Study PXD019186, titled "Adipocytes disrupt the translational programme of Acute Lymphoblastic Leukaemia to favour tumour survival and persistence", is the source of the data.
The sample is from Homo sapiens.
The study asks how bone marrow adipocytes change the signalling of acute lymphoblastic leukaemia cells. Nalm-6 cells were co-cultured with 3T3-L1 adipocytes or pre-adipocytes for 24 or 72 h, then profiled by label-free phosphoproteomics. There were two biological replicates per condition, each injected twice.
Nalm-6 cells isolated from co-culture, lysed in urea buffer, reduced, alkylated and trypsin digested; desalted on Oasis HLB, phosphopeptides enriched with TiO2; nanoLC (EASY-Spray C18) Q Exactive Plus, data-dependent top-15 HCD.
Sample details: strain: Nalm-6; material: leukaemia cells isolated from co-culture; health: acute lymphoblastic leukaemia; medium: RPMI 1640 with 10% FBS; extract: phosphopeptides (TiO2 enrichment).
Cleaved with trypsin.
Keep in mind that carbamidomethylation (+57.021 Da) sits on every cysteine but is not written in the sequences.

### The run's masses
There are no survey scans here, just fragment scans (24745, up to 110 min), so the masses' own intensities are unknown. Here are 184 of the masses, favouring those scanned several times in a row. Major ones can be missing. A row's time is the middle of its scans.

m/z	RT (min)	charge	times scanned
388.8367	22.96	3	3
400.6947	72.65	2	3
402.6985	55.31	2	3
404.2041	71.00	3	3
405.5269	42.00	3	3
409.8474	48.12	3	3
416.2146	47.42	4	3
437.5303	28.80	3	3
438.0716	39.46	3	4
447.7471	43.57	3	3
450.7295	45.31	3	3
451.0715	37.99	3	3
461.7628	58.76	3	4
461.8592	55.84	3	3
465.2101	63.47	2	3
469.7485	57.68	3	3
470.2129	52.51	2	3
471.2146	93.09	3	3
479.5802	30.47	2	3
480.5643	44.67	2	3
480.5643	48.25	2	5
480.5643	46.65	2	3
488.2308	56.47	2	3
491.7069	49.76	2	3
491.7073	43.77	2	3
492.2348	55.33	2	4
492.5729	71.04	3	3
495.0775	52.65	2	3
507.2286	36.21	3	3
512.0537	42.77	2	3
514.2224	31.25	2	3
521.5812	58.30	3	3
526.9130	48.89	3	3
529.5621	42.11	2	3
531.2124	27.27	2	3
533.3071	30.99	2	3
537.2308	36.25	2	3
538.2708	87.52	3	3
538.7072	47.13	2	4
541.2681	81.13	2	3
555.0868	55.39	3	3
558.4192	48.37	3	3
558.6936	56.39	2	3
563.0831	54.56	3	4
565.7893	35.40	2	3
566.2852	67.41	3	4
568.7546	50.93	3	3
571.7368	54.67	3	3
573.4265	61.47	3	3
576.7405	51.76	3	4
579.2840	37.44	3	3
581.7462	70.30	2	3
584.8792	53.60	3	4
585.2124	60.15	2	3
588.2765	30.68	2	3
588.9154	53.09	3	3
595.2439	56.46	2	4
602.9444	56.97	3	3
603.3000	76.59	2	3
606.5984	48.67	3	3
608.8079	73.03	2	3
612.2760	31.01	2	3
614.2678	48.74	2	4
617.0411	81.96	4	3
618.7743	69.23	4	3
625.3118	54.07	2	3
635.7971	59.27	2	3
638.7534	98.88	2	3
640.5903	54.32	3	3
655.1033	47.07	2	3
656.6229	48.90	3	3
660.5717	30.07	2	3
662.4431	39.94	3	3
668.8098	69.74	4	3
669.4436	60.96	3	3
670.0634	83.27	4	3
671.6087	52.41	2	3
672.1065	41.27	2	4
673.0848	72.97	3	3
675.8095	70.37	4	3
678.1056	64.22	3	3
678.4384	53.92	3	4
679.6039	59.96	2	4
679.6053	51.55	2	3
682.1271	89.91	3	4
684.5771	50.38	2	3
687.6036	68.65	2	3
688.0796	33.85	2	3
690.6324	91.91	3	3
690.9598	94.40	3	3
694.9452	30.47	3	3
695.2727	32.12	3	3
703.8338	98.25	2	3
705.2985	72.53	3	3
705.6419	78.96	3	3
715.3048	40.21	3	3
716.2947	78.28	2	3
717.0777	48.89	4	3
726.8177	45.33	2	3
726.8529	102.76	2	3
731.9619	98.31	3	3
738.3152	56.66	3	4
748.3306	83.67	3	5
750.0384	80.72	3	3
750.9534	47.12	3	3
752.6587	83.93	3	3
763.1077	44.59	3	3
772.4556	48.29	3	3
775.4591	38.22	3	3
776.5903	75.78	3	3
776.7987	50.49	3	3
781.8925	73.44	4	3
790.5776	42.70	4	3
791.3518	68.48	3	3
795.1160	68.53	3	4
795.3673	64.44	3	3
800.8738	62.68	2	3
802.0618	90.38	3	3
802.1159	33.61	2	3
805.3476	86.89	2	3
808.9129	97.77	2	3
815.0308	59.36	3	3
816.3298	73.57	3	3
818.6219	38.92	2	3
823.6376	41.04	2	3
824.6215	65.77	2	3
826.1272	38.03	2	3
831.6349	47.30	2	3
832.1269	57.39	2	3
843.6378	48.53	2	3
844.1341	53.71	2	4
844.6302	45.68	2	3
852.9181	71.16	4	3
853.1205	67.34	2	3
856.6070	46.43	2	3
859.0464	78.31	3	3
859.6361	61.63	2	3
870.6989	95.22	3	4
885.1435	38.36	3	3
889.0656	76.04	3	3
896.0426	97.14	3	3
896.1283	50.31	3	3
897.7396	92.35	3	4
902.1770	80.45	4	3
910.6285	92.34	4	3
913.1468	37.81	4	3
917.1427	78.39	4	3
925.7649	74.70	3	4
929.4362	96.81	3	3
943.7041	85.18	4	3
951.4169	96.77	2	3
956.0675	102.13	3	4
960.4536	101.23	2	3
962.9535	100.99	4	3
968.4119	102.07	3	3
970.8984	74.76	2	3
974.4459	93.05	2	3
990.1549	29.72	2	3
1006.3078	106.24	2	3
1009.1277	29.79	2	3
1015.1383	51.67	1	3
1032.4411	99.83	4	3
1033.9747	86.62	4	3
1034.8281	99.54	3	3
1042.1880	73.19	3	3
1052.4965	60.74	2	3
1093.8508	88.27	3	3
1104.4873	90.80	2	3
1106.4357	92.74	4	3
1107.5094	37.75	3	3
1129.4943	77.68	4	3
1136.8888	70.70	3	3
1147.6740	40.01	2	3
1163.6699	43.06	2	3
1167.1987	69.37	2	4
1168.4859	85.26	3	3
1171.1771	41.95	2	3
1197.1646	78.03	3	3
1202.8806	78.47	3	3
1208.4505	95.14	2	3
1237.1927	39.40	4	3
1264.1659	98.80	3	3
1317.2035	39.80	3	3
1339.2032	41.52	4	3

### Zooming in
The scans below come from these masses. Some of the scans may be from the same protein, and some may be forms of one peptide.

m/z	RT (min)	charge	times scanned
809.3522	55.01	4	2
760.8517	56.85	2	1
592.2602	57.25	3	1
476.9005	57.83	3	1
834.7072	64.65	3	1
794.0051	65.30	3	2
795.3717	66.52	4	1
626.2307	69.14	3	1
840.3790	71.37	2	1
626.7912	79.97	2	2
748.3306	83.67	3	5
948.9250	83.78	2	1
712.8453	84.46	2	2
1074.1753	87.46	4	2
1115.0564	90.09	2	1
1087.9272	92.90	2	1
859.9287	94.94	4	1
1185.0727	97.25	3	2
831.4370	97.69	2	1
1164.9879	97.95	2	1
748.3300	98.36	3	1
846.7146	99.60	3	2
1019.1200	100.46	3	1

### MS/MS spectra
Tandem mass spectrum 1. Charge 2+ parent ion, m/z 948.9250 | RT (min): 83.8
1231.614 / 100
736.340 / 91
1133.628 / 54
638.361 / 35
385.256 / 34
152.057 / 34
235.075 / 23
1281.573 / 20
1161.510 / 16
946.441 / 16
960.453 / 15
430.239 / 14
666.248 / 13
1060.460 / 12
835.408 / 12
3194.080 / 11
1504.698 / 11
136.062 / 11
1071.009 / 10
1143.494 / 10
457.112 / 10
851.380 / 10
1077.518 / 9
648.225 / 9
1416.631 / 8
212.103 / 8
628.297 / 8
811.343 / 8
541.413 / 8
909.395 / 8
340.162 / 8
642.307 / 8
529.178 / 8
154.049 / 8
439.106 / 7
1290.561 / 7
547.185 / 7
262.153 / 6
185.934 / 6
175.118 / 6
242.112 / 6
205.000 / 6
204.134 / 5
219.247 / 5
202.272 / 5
Possible identities:
  SM[Oxidation]GTGDTPGLEVPSS[Phospho]PLR, likely, 75%
  SM[Oxidation]GTGDTPGLEVPS[Phospho]SPLR, unlikely, 10%
From: Zinc finger C3HC-type protein 1 (ZC3HC1, Q86WB0)
Annotated peaks (best match):
y1: 175.118
b2: 235.075
y3: 385.256
b6-H2O: 547.185
y6-H3PO4: 638.361
b7-H2O: 648.225
b7: 666.248
y6: 736.340
y7: 835.408
y8-H2O: 946.441
y9: 1077.518
y11-H3PO4: 1133.628
b12-H2O: 1143.494
b12: 1161.510
y11: 1231.614
y14: 1504.698

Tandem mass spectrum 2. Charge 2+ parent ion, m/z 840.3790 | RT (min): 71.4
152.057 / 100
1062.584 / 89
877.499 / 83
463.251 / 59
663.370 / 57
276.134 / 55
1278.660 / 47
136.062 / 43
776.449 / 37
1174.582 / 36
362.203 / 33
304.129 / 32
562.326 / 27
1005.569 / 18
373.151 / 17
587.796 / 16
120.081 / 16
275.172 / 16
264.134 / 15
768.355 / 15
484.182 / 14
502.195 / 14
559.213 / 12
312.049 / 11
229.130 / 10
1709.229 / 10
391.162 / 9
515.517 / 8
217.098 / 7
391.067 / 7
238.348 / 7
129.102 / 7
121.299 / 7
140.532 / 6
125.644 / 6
Possible identities:
  S[Phospho]SFSEGQTLTVTSGAK, possible, 50%
  SS[Phospho]FSEGQTLTVTSGAK, possible, 45%
From: Run domain Beclin-1-interacting and cysteine-rich domain-containing protein (RUBCN, Q92622)
Annotated peaks (best match):
imm. F: 120.081
y1-H2O: 129.102
y3: 275.172
b3-H3PO4: 304.129
y4: 362.203
b4-H3PO4: 391.162
y5: 463.251
y6: 562.326
y12-NH3++: 587.796
y7: 663.370
y8: 776.449
y9: 877.499
y10: 1005.569
y11: 1062.584
y12-NH3: 1174.582
y13: 1278.660

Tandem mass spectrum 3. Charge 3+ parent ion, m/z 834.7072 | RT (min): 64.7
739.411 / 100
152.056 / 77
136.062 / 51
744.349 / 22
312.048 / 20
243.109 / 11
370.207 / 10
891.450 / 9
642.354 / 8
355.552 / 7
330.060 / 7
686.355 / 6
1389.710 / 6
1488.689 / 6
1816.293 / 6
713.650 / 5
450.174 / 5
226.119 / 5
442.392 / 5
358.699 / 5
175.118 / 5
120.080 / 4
Possible identities:
  QENCGAQQVPAGPGTST[Phospho]PPSSPVR, unlikely, 35%
  QENCGAQQVPAGPGTS[Phospho]TPPSSPVR, unlikely, 15%
  QENCGAQQVPAGPGT[Phospho]STPPSSPVR, unlikely, 10%
  anything else, possible, 40%
From: tRNA-dihydrouridine(47) synthase [NAD(P)(+)]-like (DUS3L, Q96G46), if the peptide is right
Annotated peaks (best match):
y1: 175.118
internal-PAG: 226.119
y7++: 370.207
y6: 642.354
y7: 739.411
y15++: 744.349
y15-H3PO4: 1389.710

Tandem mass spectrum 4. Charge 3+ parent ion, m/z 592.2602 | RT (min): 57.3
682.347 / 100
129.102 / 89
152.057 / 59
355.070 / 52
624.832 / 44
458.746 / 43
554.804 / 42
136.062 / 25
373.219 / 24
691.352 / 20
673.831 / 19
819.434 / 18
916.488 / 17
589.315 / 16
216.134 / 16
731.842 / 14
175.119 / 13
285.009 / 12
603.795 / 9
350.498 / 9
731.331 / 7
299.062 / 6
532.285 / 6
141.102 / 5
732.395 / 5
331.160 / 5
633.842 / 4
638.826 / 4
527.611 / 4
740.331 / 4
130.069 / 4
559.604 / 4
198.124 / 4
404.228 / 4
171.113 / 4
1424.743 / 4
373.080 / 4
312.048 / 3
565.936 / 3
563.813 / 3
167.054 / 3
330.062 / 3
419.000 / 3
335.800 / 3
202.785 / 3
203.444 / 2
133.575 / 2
Possible identities:
  SKDAS[Phospho]PINRWS[Phospho]PTR, likely, 70%
  S[Phospho]KDASPINRWS[Phospho]PTR, unlikely, 20%
From: Serine/threonine-protein kinase PRP4 homolog (PRP4K, Q13523)
Annotated peaks (best match):
y1: 175.119
b2-H2O: 198.124
b2: 216.134
b3: 331.160
y3: 373.219
y9-H3PO4++: 554.804
prec-H3PO4+++: 559.604
y9++: 603.795
y12-H3PO4++: 731.331

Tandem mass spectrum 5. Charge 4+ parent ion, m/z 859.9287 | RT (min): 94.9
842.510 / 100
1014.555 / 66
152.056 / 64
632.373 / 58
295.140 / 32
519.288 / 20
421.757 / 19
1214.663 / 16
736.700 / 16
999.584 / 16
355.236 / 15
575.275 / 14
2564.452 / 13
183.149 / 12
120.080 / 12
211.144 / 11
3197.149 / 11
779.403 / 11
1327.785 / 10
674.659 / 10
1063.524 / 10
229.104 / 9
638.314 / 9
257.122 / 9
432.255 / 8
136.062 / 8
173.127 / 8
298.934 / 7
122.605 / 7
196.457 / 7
Possible identities:
  S[Phospho]PGCRPLPSAGSPTPTTHEIVTVGDPLLSSGLR, possible, 40%
  SPGCRPLPSAGS[Phospho]PTPTTHEIVTVGDPLLSSGLR, unlikely, 10%
  anything else, possible, 50%
From: Histone-lysine N-methyltransferase 2A (KMT2A, Q03164), if the peptide is right
Annotated peaks (best match):
internal-PL-CO: 183.149
internal-PL: 211.144
y8++: 421.757
y4: 432.255
y5: 519.288
b12-H3PO4++: 575.275
y6: 632.373
y8: 842.510
y10: 1014.555
y12: 1214.663

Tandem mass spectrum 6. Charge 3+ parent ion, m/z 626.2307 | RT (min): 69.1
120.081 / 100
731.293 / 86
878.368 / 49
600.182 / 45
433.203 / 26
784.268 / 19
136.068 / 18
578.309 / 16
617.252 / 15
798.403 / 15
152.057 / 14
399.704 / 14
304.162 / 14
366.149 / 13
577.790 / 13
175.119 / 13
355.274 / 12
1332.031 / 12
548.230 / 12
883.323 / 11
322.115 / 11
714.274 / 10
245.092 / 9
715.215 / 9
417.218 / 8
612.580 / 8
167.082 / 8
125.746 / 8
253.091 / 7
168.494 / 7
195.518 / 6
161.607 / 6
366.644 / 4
Possible identities:
  DHS[Phospho]PTPSVFNS[Phospho]DEER, probable, 90%
  DHSPT[Phospho]PSVFNS[Phospho]DEER, unlikely, 5%
From: Pre-mRNA 3'-end-processing factor FIP1 (FIP1L1, Q6UN15)
Annotated peaks (best match):
imm. F: 120.081
y1: 175.119
b2: 253.091
y2: 304.162
b3-H3PO4: 322.115
y6-H3PO4++: 366.149
y3: 433.203
y4: 548.230
b5-H2O: 600.182
y5-H3PO4: 617.252
y5: 715.215
y6-H3PO4: 731.293
b7-H2O: 784.268
y7-H3PO4: 878.368
b8-H2O: 883.323

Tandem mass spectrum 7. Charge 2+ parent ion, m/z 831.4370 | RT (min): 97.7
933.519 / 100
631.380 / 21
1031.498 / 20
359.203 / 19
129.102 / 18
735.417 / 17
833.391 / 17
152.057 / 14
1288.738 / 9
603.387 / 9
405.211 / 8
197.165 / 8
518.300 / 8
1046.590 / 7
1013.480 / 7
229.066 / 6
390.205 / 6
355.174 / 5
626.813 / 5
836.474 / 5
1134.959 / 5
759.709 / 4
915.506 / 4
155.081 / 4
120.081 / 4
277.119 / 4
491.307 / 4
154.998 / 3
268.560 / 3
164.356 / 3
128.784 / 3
Possible identities:
  KFELLPTPPLS[Phospho]PSR, confident, 98%
From: Myc proto-oncogene protein (MYC, P01106) (or a close relative)
Annotated peaks:
imm. F: 120.081
internal-FE: 277.119
y3: 359.203
internal-FEL: 390.205
b3: 405.211
b4: 518.300
a5: 603.387
b5: 631.380
y7-H3PO4: 735.417
y7: 833.391
y8-H3PO4: 836.474
y9-H3PO4: 933.519
y9-H2O: 1013.480
y9: 1031.498
y10-H3PO4: 1046.590
y12-H3PO4: 1288.738

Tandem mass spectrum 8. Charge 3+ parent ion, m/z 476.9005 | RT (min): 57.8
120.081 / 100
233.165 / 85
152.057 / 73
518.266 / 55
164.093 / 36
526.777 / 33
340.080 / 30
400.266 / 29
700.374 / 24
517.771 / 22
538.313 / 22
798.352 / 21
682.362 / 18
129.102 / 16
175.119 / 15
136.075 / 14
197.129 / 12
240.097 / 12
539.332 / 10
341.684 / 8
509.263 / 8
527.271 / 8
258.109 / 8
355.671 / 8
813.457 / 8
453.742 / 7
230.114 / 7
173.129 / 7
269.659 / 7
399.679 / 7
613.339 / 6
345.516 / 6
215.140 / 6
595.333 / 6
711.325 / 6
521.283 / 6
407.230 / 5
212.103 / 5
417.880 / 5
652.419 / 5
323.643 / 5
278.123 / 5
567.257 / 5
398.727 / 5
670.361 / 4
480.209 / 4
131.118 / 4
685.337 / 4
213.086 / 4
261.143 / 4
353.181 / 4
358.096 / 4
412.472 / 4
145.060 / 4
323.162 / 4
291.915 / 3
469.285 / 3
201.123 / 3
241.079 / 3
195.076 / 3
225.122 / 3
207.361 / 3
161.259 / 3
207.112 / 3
Possible identities:
  FIQELSGSS[Phospho]PKR, probable, 95%
From: Transcription factor AP-4 (TFAP4, Q01664)
Annotated peaks:
imm. F: 120.081
internal-SG: 145.060
internal-LS-CO: 173.129
y1: 175.119
internal-LS: 201.123
internal-QE-CO: 230.114
a2: 233.165
internal-QE-H2O: 240.097
internal-QE: 258.109
y7++: 399.679
y3: 400.266
y8-H3PO4++: 407.230
y4-H3PO4: 469.285
b4: 518.266
y4: 567.257
b5-H2O: 613.339
b6-H2O: 700.374
y6: 711.325
y7: 798.352
y8-H3PO4: 813.457

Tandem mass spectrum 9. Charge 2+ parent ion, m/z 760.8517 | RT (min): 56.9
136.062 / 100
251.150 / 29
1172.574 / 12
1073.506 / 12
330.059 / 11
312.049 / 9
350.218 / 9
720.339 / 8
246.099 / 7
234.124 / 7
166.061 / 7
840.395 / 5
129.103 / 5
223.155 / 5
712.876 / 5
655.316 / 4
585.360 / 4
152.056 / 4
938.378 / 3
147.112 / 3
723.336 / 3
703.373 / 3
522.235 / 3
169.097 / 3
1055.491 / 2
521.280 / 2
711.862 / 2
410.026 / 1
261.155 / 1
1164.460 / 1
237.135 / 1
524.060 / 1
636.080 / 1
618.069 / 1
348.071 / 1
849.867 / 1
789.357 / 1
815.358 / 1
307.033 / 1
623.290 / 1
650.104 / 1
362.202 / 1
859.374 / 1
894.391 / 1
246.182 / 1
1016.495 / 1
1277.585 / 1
Possible identities:
  LHVGNIS[Phospho]PTCTNK, confident, 99%
From: RNA-binding protein 4 (RBM4, Q9BWF3)
Annotated peaks:
y1-H2O: 129.103
y1: 147.112
a2: 223.155
b2: 251.150
y2: 261.155
b3: 350.218
y3: 362.202
b5: 521.280
y4: 522.235
y5: 623.290
y12-H3PO4++: 655.316
prec-H3PO4++: 711.862
y6: 720.339
y7-H3PO4: 789.357
y9-H3PO4: 1016.495
y10-H3PO4: 1073.506
y11-H3PO4: 1172.574

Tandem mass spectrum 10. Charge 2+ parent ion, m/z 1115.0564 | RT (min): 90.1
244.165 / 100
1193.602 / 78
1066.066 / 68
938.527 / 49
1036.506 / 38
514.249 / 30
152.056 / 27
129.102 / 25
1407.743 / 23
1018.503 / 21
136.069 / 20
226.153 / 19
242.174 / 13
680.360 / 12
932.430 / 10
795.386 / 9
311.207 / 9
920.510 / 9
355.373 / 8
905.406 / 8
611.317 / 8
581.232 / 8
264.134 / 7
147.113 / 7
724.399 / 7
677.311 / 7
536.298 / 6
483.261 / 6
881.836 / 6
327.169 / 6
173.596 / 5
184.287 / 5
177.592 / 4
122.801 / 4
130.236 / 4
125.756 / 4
Possible identities:
  KLS[Phospho]GDQITLPTTVDYSSVPK, probable, 90%
From: Receptor-binding cancer antigen expressed on SiSo cells (EBAG9, O00559)
Annotated peaks:
y1-H2O: 129.102
y1: 147.113
y2-H2O: 226.153
y2: 244.165
b3-H3PO4: 311.207
internal-PTTVD: 514.249
b5: 581.232
b6-H3PO4: 611.317
internal-PTTVDY: 677.311
y6: 680.360
b7-H3PO4: 724.399
y7: 795.386
b8-H2O: 905.406
b9-H3PO4: 938.527
b9-H2O: 1018.503
b9: 1036.506
prec-H3PO4++: 1066.066
y11: 1193.602
y13: 1407.743

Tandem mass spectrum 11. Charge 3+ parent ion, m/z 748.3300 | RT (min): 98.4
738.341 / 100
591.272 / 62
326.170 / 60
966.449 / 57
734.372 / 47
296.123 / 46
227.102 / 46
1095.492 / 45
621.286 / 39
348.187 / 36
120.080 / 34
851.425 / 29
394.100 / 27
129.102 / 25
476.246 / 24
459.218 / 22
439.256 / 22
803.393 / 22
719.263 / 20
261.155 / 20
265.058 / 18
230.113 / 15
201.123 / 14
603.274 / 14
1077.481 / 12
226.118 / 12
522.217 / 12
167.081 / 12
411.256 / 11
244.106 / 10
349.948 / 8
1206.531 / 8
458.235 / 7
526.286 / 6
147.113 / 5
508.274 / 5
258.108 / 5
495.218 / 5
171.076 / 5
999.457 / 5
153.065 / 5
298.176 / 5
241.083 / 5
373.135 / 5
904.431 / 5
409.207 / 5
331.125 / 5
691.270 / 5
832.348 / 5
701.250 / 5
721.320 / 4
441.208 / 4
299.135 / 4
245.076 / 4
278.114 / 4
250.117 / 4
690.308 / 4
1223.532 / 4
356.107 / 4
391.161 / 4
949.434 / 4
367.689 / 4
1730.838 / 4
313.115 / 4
Possible identities:
  S[Phospho]PEPEVLSTQEDLFDQSNK, confident, 99%
From: TP53-binding protein 1 (TP53BP1, Q12888)
Annotated peaks:
imm. F: 120.080
y1-H2O: 129.102
y1: 147.113
b2-H3PO4: 167.081
internal-LS: 201.123
internal-PE: 227.102
y4-NH3++: 230.113
internal-ED: 245.076
internal-QE: 258.108
y2: 261.155
b2: 265.058
b3-H3PO4: 296.123
internal-DQS-H2O: 313.115
internal-PEV: 326.170
internal-DQS: 331.125
y3: 348.187
internal-QED: 373.135
internal-FDQ: 391.161
b3: 394.100
internal-PEVL: 439.256
y4-H2O: 458.235
y4-NH3: 459.218
y4: 476.246
b5-H3PO4: 522.217
internal-PEVLS: 526.286
y5: 591.272
y10-H2O++: 603.274
b6-H3PO4: 621.286
a6: 691.270
b6-H2O: 701.250
b6: 719.263
y6-NH3: 721.320
b7-H3PO4: 734.372
y6: 738.341
y14-H2O++: 803.393
b7: 832.348
y7: 851.425
y8: 966.449
y9-H2O: 1077.481
y9: 1095.492
y10-NH3: 1206.531

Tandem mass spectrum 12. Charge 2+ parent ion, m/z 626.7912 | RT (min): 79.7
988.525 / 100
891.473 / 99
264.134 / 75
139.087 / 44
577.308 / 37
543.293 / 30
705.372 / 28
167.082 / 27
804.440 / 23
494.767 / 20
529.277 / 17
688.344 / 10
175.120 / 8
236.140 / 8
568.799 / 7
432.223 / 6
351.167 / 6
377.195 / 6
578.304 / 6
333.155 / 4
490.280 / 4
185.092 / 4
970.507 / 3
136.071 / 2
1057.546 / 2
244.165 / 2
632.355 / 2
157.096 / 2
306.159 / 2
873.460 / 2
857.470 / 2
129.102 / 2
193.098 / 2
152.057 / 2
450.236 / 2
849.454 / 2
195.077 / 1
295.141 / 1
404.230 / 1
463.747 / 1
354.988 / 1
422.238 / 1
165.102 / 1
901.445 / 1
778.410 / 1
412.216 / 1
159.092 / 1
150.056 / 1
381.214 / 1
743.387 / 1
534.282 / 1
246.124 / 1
Possible identities:
  S[Phospho]PPSVQSLAMR, confident, 99%
From: Histone-lysine N-methyltransferase EHMT2 (EHMT2, Q96KQ7)
Annotated peaks:
internal-PS-CO: 157.096
b2-H3PO4: 167.082
y1: 175.120
internal-PS: 185.092
b3-H3PO4: 264.134
y2: 306.159
b4-H3PO4: 351.167
y3: 377.195
internal-PPSV: 381.214
internal-PSVQ: 412.216
b5-H3PO4: 450.236
y4: 490.280
y9++: 494.767
y10-H2O++: 534.282
y10++: 543.293
y5: 577.308
y6-NH3: 688.344
y6: 705.372
b8-H3PO4: 778.410
y7: 804.440
b9-H3PO4: 849.454
y8-H2O: 873.460
y8: 891.473
y9-H2O: 970.507
y9: 988.525

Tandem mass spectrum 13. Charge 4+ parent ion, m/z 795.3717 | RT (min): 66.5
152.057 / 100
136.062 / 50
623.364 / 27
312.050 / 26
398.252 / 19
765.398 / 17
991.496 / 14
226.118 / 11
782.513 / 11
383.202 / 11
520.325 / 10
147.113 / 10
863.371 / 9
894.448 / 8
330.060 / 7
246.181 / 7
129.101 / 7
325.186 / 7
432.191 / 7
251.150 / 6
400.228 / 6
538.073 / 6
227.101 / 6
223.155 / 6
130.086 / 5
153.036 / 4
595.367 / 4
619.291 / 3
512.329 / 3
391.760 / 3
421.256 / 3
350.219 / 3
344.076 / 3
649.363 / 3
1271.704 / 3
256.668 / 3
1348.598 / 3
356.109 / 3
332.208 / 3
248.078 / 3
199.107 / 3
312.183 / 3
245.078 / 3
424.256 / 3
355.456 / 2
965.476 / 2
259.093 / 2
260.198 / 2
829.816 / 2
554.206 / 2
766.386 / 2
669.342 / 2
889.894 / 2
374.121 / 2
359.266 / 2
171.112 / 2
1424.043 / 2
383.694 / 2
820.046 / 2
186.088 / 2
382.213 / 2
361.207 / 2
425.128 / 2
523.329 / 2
Possible identities:
  RIQPQPPDEDGDHS[Phospho]DKEDEQPQVVVLK, probable, 90%
From: Uncharacterized protein KIAA1143 (KIAA1143, Q96AT1)
Annotated peaks:
y1-H2O: 129.101
y1-NH3: 130.086
y1: 147.113
y2: 260.198
b5++: 312.183
y3: 359.266
y7++: 391.760
b3: 398.252
b7-H2O++: 400.228
a5: 595.367
b5: 623.364
y7: 782.513

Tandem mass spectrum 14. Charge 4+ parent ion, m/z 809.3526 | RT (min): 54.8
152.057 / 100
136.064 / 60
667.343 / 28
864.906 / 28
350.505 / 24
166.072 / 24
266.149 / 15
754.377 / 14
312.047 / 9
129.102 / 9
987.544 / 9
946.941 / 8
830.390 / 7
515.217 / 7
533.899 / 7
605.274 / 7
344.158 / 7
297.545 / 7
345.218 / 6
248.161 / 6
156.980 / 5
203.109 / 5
Possible identities:
  S[Phospho]PVGKS[Phospho]PPSTGSTYGSSQKEESAASGGAAYTK, unlikely, 25%
  S[Phospho]PVGKSPPSTGS[Phospho]TYGSSQKEESAASGGAAYTK, unlikely, 5%
  S[Phospho]PVGKSPPS[Phospho]TGSTYGSSQKEESAASGGAAYTK, unlikely, 5%
  anything else, likely, 65%
From: Thyroid hormone receptor-associated protein 3 (THRAP3, Q9Y2W1), if the peptide is right
Annotated peaks (best match):
y1-H2O: 129.102
y2: 248.161
b3-H3PO4: 266.149
y7: 667.343
y8: 754.377
y18++: 864.906

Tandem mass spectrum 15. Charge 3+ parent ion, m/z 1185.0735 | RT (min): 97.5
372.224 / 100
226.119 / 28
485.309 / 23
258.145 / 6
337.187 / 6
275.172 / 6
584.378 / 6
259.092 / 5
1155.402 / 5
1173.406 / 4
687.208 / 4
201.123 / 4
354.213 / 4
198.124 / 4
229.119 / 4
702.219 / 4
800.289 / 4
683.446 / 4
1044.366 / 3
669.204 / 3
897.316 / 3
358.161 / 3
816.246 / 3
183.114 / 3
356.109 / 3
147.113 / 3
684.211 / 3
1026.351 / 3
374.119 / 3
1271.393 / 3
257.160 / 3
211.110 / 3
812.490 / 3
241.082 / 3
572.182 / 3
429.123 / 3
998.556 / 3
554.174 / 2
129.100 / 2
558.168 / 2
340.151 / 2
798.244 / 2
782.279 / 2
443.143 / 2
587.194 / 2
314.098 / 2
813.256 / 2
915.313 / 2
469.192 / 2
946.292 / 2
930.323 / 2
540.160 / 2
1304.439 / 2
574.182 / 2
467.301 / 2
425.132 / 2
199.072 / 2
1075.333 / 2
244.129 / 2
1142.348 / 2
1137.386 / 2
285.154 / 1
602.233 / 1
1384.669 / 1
Possible identities:
  EVEEDS[Phospho]EDEEMS[Phospho]EDEEDDSS[Phospho]GEEVVIPQK, possible, 40%
  EVEEDS[Phospho]EDEEMS[Phospho]EDEEDDS[Phospho]SGEEVVIPQK, possible, 40%
  EVEEDS[Phospho]EDEEMSEDEEDDS[Phospho]S[Phospho]GEEVVIPQK, unlikely, 10%
From: Nucleolin (NCL, P19338)
Annotated peaks (best match):
y1: 147.113
internal-PQ-CO: 198.124
a2: 201.123
b2-H2O: 211.110
internal-PQ: 226.119
b2: 229.119
internal-EE-H2O: 241.082
y2-H2O: 257.160
y2-NH3: 258.145
internal-EE: 259.092
y2: 275.172
b3-H2O: 340.151
y3-H2O: 354.213
internal-EED-H2O: 356.109
b3: 358.161
y3: 372.224
internal-EED: 374.119
y4-H2O: 467.301
b4-H2O: 469.192
y4: 485.309
y5: 584.378
b5: 602.233
y6: 683.446
b7-H3PO4: 800.289
y7: 812.490
y9: 998.556
b9-H3PO4: 1044.366
b9: 1142.348
b10-H3PO4: 1173.406
b10: 1271.393
b11-H3PO4: 1304.439
y13-H3PO4: 1384.669

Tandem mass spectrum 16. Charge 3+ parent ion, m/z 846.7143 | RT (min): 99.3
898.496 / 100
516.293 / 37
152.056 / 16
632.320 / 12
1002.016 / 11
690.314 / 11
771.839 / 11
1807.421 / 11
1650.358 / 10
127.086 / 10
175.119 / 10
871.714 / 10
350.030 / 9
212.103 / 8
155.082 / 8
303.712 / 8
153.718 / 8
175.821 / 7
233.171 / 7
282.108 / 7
Possible identities:
  GPGEPDS[Phospho]PTPLHPPT[Phospho]PPILSTDR, unlikely, 25%
  GPGEPDS[Phospho]PT[Phospho]PLHPPTPPILSTDR, unlikely, 20%
  GPGEPDSPT[Phospho]PLHPPT[Phospho]PPILSTDR, unlikely, 15%
  anything else, possible, 40%
From: Histone-lysine N-methyltransferase 2A (KMT2A, Q03164), if the peptide is right
Annotated peaks (best match):
a2: 127.086
b2: 155.082
y1: 175.119
b3: 212.103
b15-H3PO4++: 771.839
y8: 898.496

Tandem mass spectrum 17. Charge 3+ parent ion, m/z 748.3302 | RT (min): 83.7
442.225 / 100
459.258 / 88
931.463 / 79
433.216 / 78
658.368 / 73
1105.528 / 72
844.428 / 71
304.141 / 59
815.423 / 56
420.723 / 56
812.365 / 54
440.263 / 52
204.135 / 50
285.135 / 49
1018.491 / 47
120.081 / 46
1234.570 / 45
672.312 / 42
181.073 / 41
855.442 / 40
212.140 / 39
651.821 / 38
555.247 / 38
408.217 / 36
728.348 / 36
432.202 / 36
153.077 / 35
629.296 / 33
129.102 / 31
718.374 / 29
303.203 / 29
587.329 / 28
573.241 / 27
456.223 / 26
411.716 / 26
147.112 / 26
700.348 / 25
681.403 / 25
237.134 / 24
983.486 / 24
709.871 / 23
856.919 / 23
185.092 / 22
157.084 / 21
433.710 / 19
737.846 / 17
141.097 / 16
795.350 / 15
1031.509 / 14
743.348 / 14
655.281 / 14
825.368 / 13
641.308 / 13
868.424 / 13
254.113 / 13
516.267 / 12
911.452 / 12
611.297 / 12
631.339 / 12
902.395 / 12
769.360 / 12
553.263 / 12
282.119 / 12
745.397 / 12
Possible identities:
  S[Phospho]PHQLLSPSSFS[Phospho]PSATPSQK, likely, 80%
  S[Phospho]PHQLLSPSS[Phospho]FSPSATPSQK, unlikely, 10%
  S[Phospho]PHQLLSPS[Phospho]SFSPSATPSQK, unlikely, 5%
From: DNA polymerase alpha subunit B (POLA2, Q14181)
Annotated peaks (best match):
imm. F: 120.081
y1-H2O: 129.102
y1: 147.112
b3-H3PO4: 304.141
y8++: 408.217
b4-H3PO4: 432.202
y4-NH3: 442.225
y4: 459.258
y10-H3PO4++: 516.267
y6: 631.339
y13-H3PO4++: 651.821
b6-H3PO4: 658.368
y7: 718.374
b7-H3PO4: 745.397
y8: 815.423
b7-H2O: 825.368
y10-H3PO4: 1031.509

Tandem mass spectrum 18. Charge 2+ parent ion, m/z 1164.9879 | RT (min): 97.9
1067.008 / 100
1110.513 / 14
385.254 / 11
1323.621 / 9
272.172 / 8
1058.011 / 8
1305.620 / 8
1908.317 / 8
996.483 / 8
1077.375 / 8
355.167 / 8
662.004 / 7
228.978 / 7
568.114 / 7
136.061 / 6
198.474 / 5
Possible identities:
  [Gln->pyro-Glu]-QPSS[Phospho]KMEEPGPRFS[Phospho]QDLPR, unlikely, 20%
  [Gln->pyro-Glu]-QPS[Phospho]SKMEEPGPRFS[Phospho]QDLPR, unlikely, 20%
  [Gln->pyro-Glu]-QPS[Phospho]S[Phospho]KMEEPGPRFSQDLPR, unlikely, 15%
  anything else, possible, 45%
From: MRN complex-interacting protein (MRNIP, Q6NTE8), if the peptide is right
Annotated peaks (best match):
y2: 272.172
y3: 385.254
b9: 1077.375

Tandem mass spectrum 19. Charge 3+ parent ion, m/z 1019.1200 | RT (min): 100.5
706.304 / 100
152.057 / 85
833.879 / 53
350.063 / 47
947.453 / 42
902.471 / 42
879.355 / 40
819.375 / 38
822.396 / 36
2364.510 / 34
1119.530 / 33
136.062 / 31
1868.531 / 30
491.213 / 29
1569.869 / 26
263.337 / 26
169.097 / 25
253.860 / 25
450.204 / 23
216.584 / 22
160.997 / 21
Possible identities:
  FVPAENDS[Phospho]ILMNPAQDGEVQLSQNDDK picked at isotope +1, possible, 60%
  anything else, possible, 40%
From: TP53-binding protein 1 (TP53BP1, Q12888), if the peptide is right
Annotated peaks:
y4: 491.213
y6: 706.304
y7: 819.375
y8: 947.453

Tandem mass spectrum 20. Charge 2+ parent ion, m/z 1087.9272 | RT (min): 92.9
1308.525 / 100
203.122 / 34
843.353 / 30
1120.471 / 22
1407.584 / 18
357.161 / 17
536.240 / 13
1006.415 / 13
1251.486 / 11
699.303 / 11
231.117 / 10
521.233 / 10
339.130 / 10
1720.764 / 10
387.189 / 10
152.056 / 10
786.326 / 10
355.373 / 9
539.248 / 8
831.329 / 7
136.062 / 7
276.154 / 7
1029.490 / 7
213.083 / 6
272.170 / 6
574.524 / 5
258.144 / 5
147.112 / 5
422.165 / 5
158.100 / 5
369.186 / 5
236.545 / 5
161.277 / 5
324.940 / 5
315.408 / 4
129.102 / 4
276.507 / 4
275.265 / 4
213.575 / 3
Possible identities:
  MVGS[Phospho]PDTVGMNYGSYMEEK, confident, 98%
From: Transcriptional regulator ERG (ERG, P11308)
Annotated peaks:
y1-H2O: 129.102
y1: 147.112
a2: 203.122
b2: 231.117
y2-H2O: 258.144
y2: 276.154
b4-H3PO4: 357.161
y3-H2O: 387.189
internal-NYGS: 422.165
y4: 536.240
y5: 699.303
y6: 786.326
y7: 843.353
y8: 1006.415
y9: 1120.471
y10: 1251.486
y11: 1308.525
y12: 1407.584

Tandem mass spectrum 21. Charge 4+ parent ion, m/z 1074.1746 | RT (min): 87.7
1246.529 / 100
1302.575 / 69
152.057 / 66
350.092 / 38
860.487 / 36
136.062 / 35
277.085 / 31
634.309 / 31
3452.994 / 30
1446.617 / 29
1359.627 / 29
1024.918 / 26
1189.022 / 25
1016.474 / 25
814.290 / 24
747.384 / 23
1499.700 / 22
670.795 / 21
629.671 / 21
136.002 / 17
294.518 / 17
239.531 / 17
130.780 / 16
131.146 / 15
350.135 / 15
Possible identities:
  M[Oxidation]ESEGGADDS[Phospho]AEEGDLLDDDDNEDRGDDQLELIKDDEK, unlikely, 30%
  M[Oxidation]ES[Phospho]EGGADDSAEEGDLLDDDDNEDRGDDQLELIKDDEK, unlikely, 30%
  anything else, possible, 40%
From: Heterogeneous nuclear ribonucleoproteins C1/C2 (HNRNPC, P07910), if the peptide is right
Annotated peaks (best match):
b2: 277.085
y5: 634.309
y6: 747.384
y7: 860.487
y17++: 1016.474
y20++: 1189.022
y21++: 1246.529
y23++: 1359.627
y13-H2O: 1499.700

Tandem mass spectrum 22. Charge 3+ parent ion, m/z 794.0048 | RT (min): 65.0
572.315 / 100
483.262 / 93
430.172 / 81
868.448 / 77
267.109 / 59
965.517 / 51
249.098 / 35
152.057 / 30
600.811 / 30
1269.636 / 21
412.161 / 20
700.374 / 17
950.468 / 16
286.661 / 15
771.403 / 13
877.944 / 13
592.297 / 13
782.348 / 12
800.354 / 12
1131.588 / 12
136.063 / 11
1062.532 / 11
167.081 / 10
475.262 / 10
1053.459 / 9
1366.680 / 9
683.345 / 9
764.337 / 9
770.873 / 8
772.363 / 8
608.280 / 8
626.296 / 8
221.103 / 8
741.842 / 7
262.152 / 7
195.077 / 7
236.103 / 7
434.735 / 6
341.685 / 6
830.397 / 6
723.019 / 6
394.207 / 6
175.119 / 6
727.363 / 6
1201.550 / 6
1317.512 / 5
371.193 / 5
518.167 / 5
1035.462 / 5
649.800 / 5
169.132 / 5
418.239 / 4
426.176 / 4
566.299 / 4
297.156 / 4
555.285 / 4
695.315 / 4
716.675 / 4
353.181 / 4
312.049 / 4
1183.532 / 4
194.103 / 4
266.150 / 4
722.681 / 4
Possible identities:
  EHYPVSSPSS[Phospho]PS[Phospho]PPAQPGGVSR, probable, 95%
  EHYPVSSPS[Phospho]SPS[Phospho]PPAQPGGVSR, unlikely, 5%
From: Ankyrin repeat domain-containing protein 17 (ANKRD17, O75179)
Annotated peaks (best match):
y1: 175.119
b2-H2O: 249.098
y2: 262.152
internal-PPA: 266.150
b2: 267.109
y6++: 286.661
internal-PAQ: 297.156
y7-H2O++: 341.685
internal-PVSS: 371.193
internal-PPAQ: 394.207
b3-H2O: 412.161
y4: 418.239
b3: 430.172
y9++: 434.735
y5: 475.262
y10++: 483.262
y6-NH3: 555.285
y12-H3PO4++: 566.299
y6: 572.315
b5-H2O: 608.280
b5: 626.296
y13-H3PO4++: 649.800
y7-NH3: 683.345
b6-H2O: 695.315
y7: 700.374
y15-H3PO4++: 741.842
y8: 771.403
a7: 772.363
b7-H2O: 782.348
b7: 800.354
y10: 965.517
b10-H3PO4: 1053.459
y12-H3PO4: 1131.588
b12-H3PO4: 1317.512

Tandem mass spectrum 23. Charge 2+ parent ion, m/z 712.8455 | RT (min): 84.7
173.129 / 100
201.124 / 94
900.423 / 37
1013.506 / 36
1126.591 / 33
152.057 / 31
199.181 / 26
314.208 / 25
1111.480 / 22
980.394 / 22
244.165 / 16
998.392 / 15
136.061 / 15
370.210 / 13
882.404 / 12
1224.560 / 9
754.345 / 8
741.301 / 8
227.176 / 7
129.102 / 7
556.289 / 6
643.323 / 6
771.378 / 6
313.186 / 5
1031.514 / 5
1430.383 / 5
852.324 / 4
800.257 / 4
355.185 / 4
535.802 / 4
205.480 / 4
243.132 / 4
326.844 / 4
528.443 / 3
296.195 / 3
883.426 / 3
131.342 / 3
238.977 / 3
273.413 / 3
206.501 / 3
Possible identities:
  TVIIEQSWGS[Phospho]PK, confident, 99%
From: 60 kDa heat shock protein, mitochondrial (HSPD1, P10809)
Annotated peaks:
y1-H2O: 129.102
a2: 173.129
internal-II-CO: 199.181
b2: 201.124
internal-II: 227.176
internal-IE: 243.132
y2: 244.165
b3-H2O: 296.195
y3-H3PO4: 313.186
b3: 314.208
y4-H3PO4: 370.210
y5-H3PO4: 556.289
y6-H3PO4: 643.323
y6: 741.301
y7-H3PO4: 771.378
y7-NH3: 852.324
y8-H3PO4: 900.423
y8-H2O: 980.394
y8: 998.392
y9-H3PO4: 1013.506
y9: 1111.480
y10-H3PO4: 1126.591
y10: 1224.560

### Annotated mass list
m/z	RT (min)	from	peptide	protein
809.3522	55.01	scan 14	S[Phospho]PVGKS[Phospho]PPSTGSTYGSSQKEESAASGGAAYTK (only a guess)	THRAP3, if the peptide is right
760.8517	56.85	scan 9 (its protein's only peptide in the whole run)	LHVGNIS[Phospho]PTCTNK	RBM4 (rests on one peptide)
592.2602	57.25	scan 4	SKDAS[Phospho]PINRWS[Phospho]PTR (site uncertain)	PRP4K
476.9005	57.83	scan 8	FIQELSGSS[Phospho]PKR	TFAP4
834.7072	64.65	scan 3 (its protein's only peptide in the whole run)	QENCGAQQVPAGPGTST[Phospho]PPSSPVR (only a guess)	DUS3L, if the peptide is right (rests on one peptide)
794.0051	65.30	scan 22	EHYPVSSPSS[Phospho]PS[Phospho]PPAQPGGVSR (site uncertain)	ANKRD17
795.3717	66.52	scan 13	RIQPQPPDEDGDHS[Phospho]DKEDEQPQVVVLK	KIAA1143
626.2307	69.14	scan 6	DHS[Phospho]PTPSVFNS[Phospho]DEER (site uncertain)	FIP1L1
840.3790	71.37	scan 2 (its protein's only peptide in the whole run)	S[Phospho]SFSEGQTLTVTSGAK (site uncertain)	RUBCN (rests on one peptide)
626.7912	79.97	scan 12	S[Phospho]PPSVQSLAMR	EHMT2
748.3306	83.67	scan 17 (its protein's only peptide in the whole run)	S[Phospho]PHQLLSPSSFS[Phospho]PSATPSQK (site uncertain)	POLA2 (rests on one peptide)
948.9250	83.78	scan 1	SM[Oxidation]GTGDTPGLEVPSS[Phospho]PLR (site uncertain)	ZC3HC1
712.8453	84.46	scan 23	TVIIEQSWGS[Phospho]PK	HSPD1
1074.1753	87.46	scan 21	M[Oxidation]ESEGGADDS[Phospho]AEEGDLLDDDDNEDRGDDQLELIKDDEK (only a guess)	HNRNPC, if the peptide is right
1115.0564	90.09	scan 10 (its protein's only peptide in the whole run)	KLS[Phospho]GDQITLPTTVDYSSVPK	EBAG9 (rests on one peptide)
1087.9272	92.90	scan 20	MVGS[Phospho]PDTVGMNYGSYMEEK	ERG
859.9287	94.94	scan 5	S[Phospho]PGCRPLPSAGSPTPTTHEIVTVGDPLLSSGLR (only a guess)	KMT2A, if the peptide is right
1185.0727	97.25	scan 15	EVEEDS[Phospho]EDEEMS[Phospho]EDEEDDSS[Phospho]GEEVVIPQK (site uncertain)	NCL
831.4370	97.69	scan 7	KFELLPTPPLS[Phospho]PSR	MYC (or a close relative)
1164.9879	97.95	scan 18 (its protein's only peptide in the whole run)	[Gln->pyro-Glu]-QPSS[Phospho]KMEEPGPRFS[Phospho]QDLPR (only a guess)	MRNIP, if the peptide is right (rests on one peptide)
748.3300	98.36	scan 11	S[Phospho]PEPEVLSTQEDLFDQSNK	TP53BP1
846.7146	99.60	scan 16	GPGEPDS[Phospho]PTPLHPPT[Phospho]PPILSTDR (only a guess)	KMT2A, if the peptide is right
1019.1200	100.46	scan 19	FVPAENDS[Phospho]ILMNPAQDGEVQLSQNDDK picked at isotope +1 (uncertain)	TP53BP1, if the peptide is right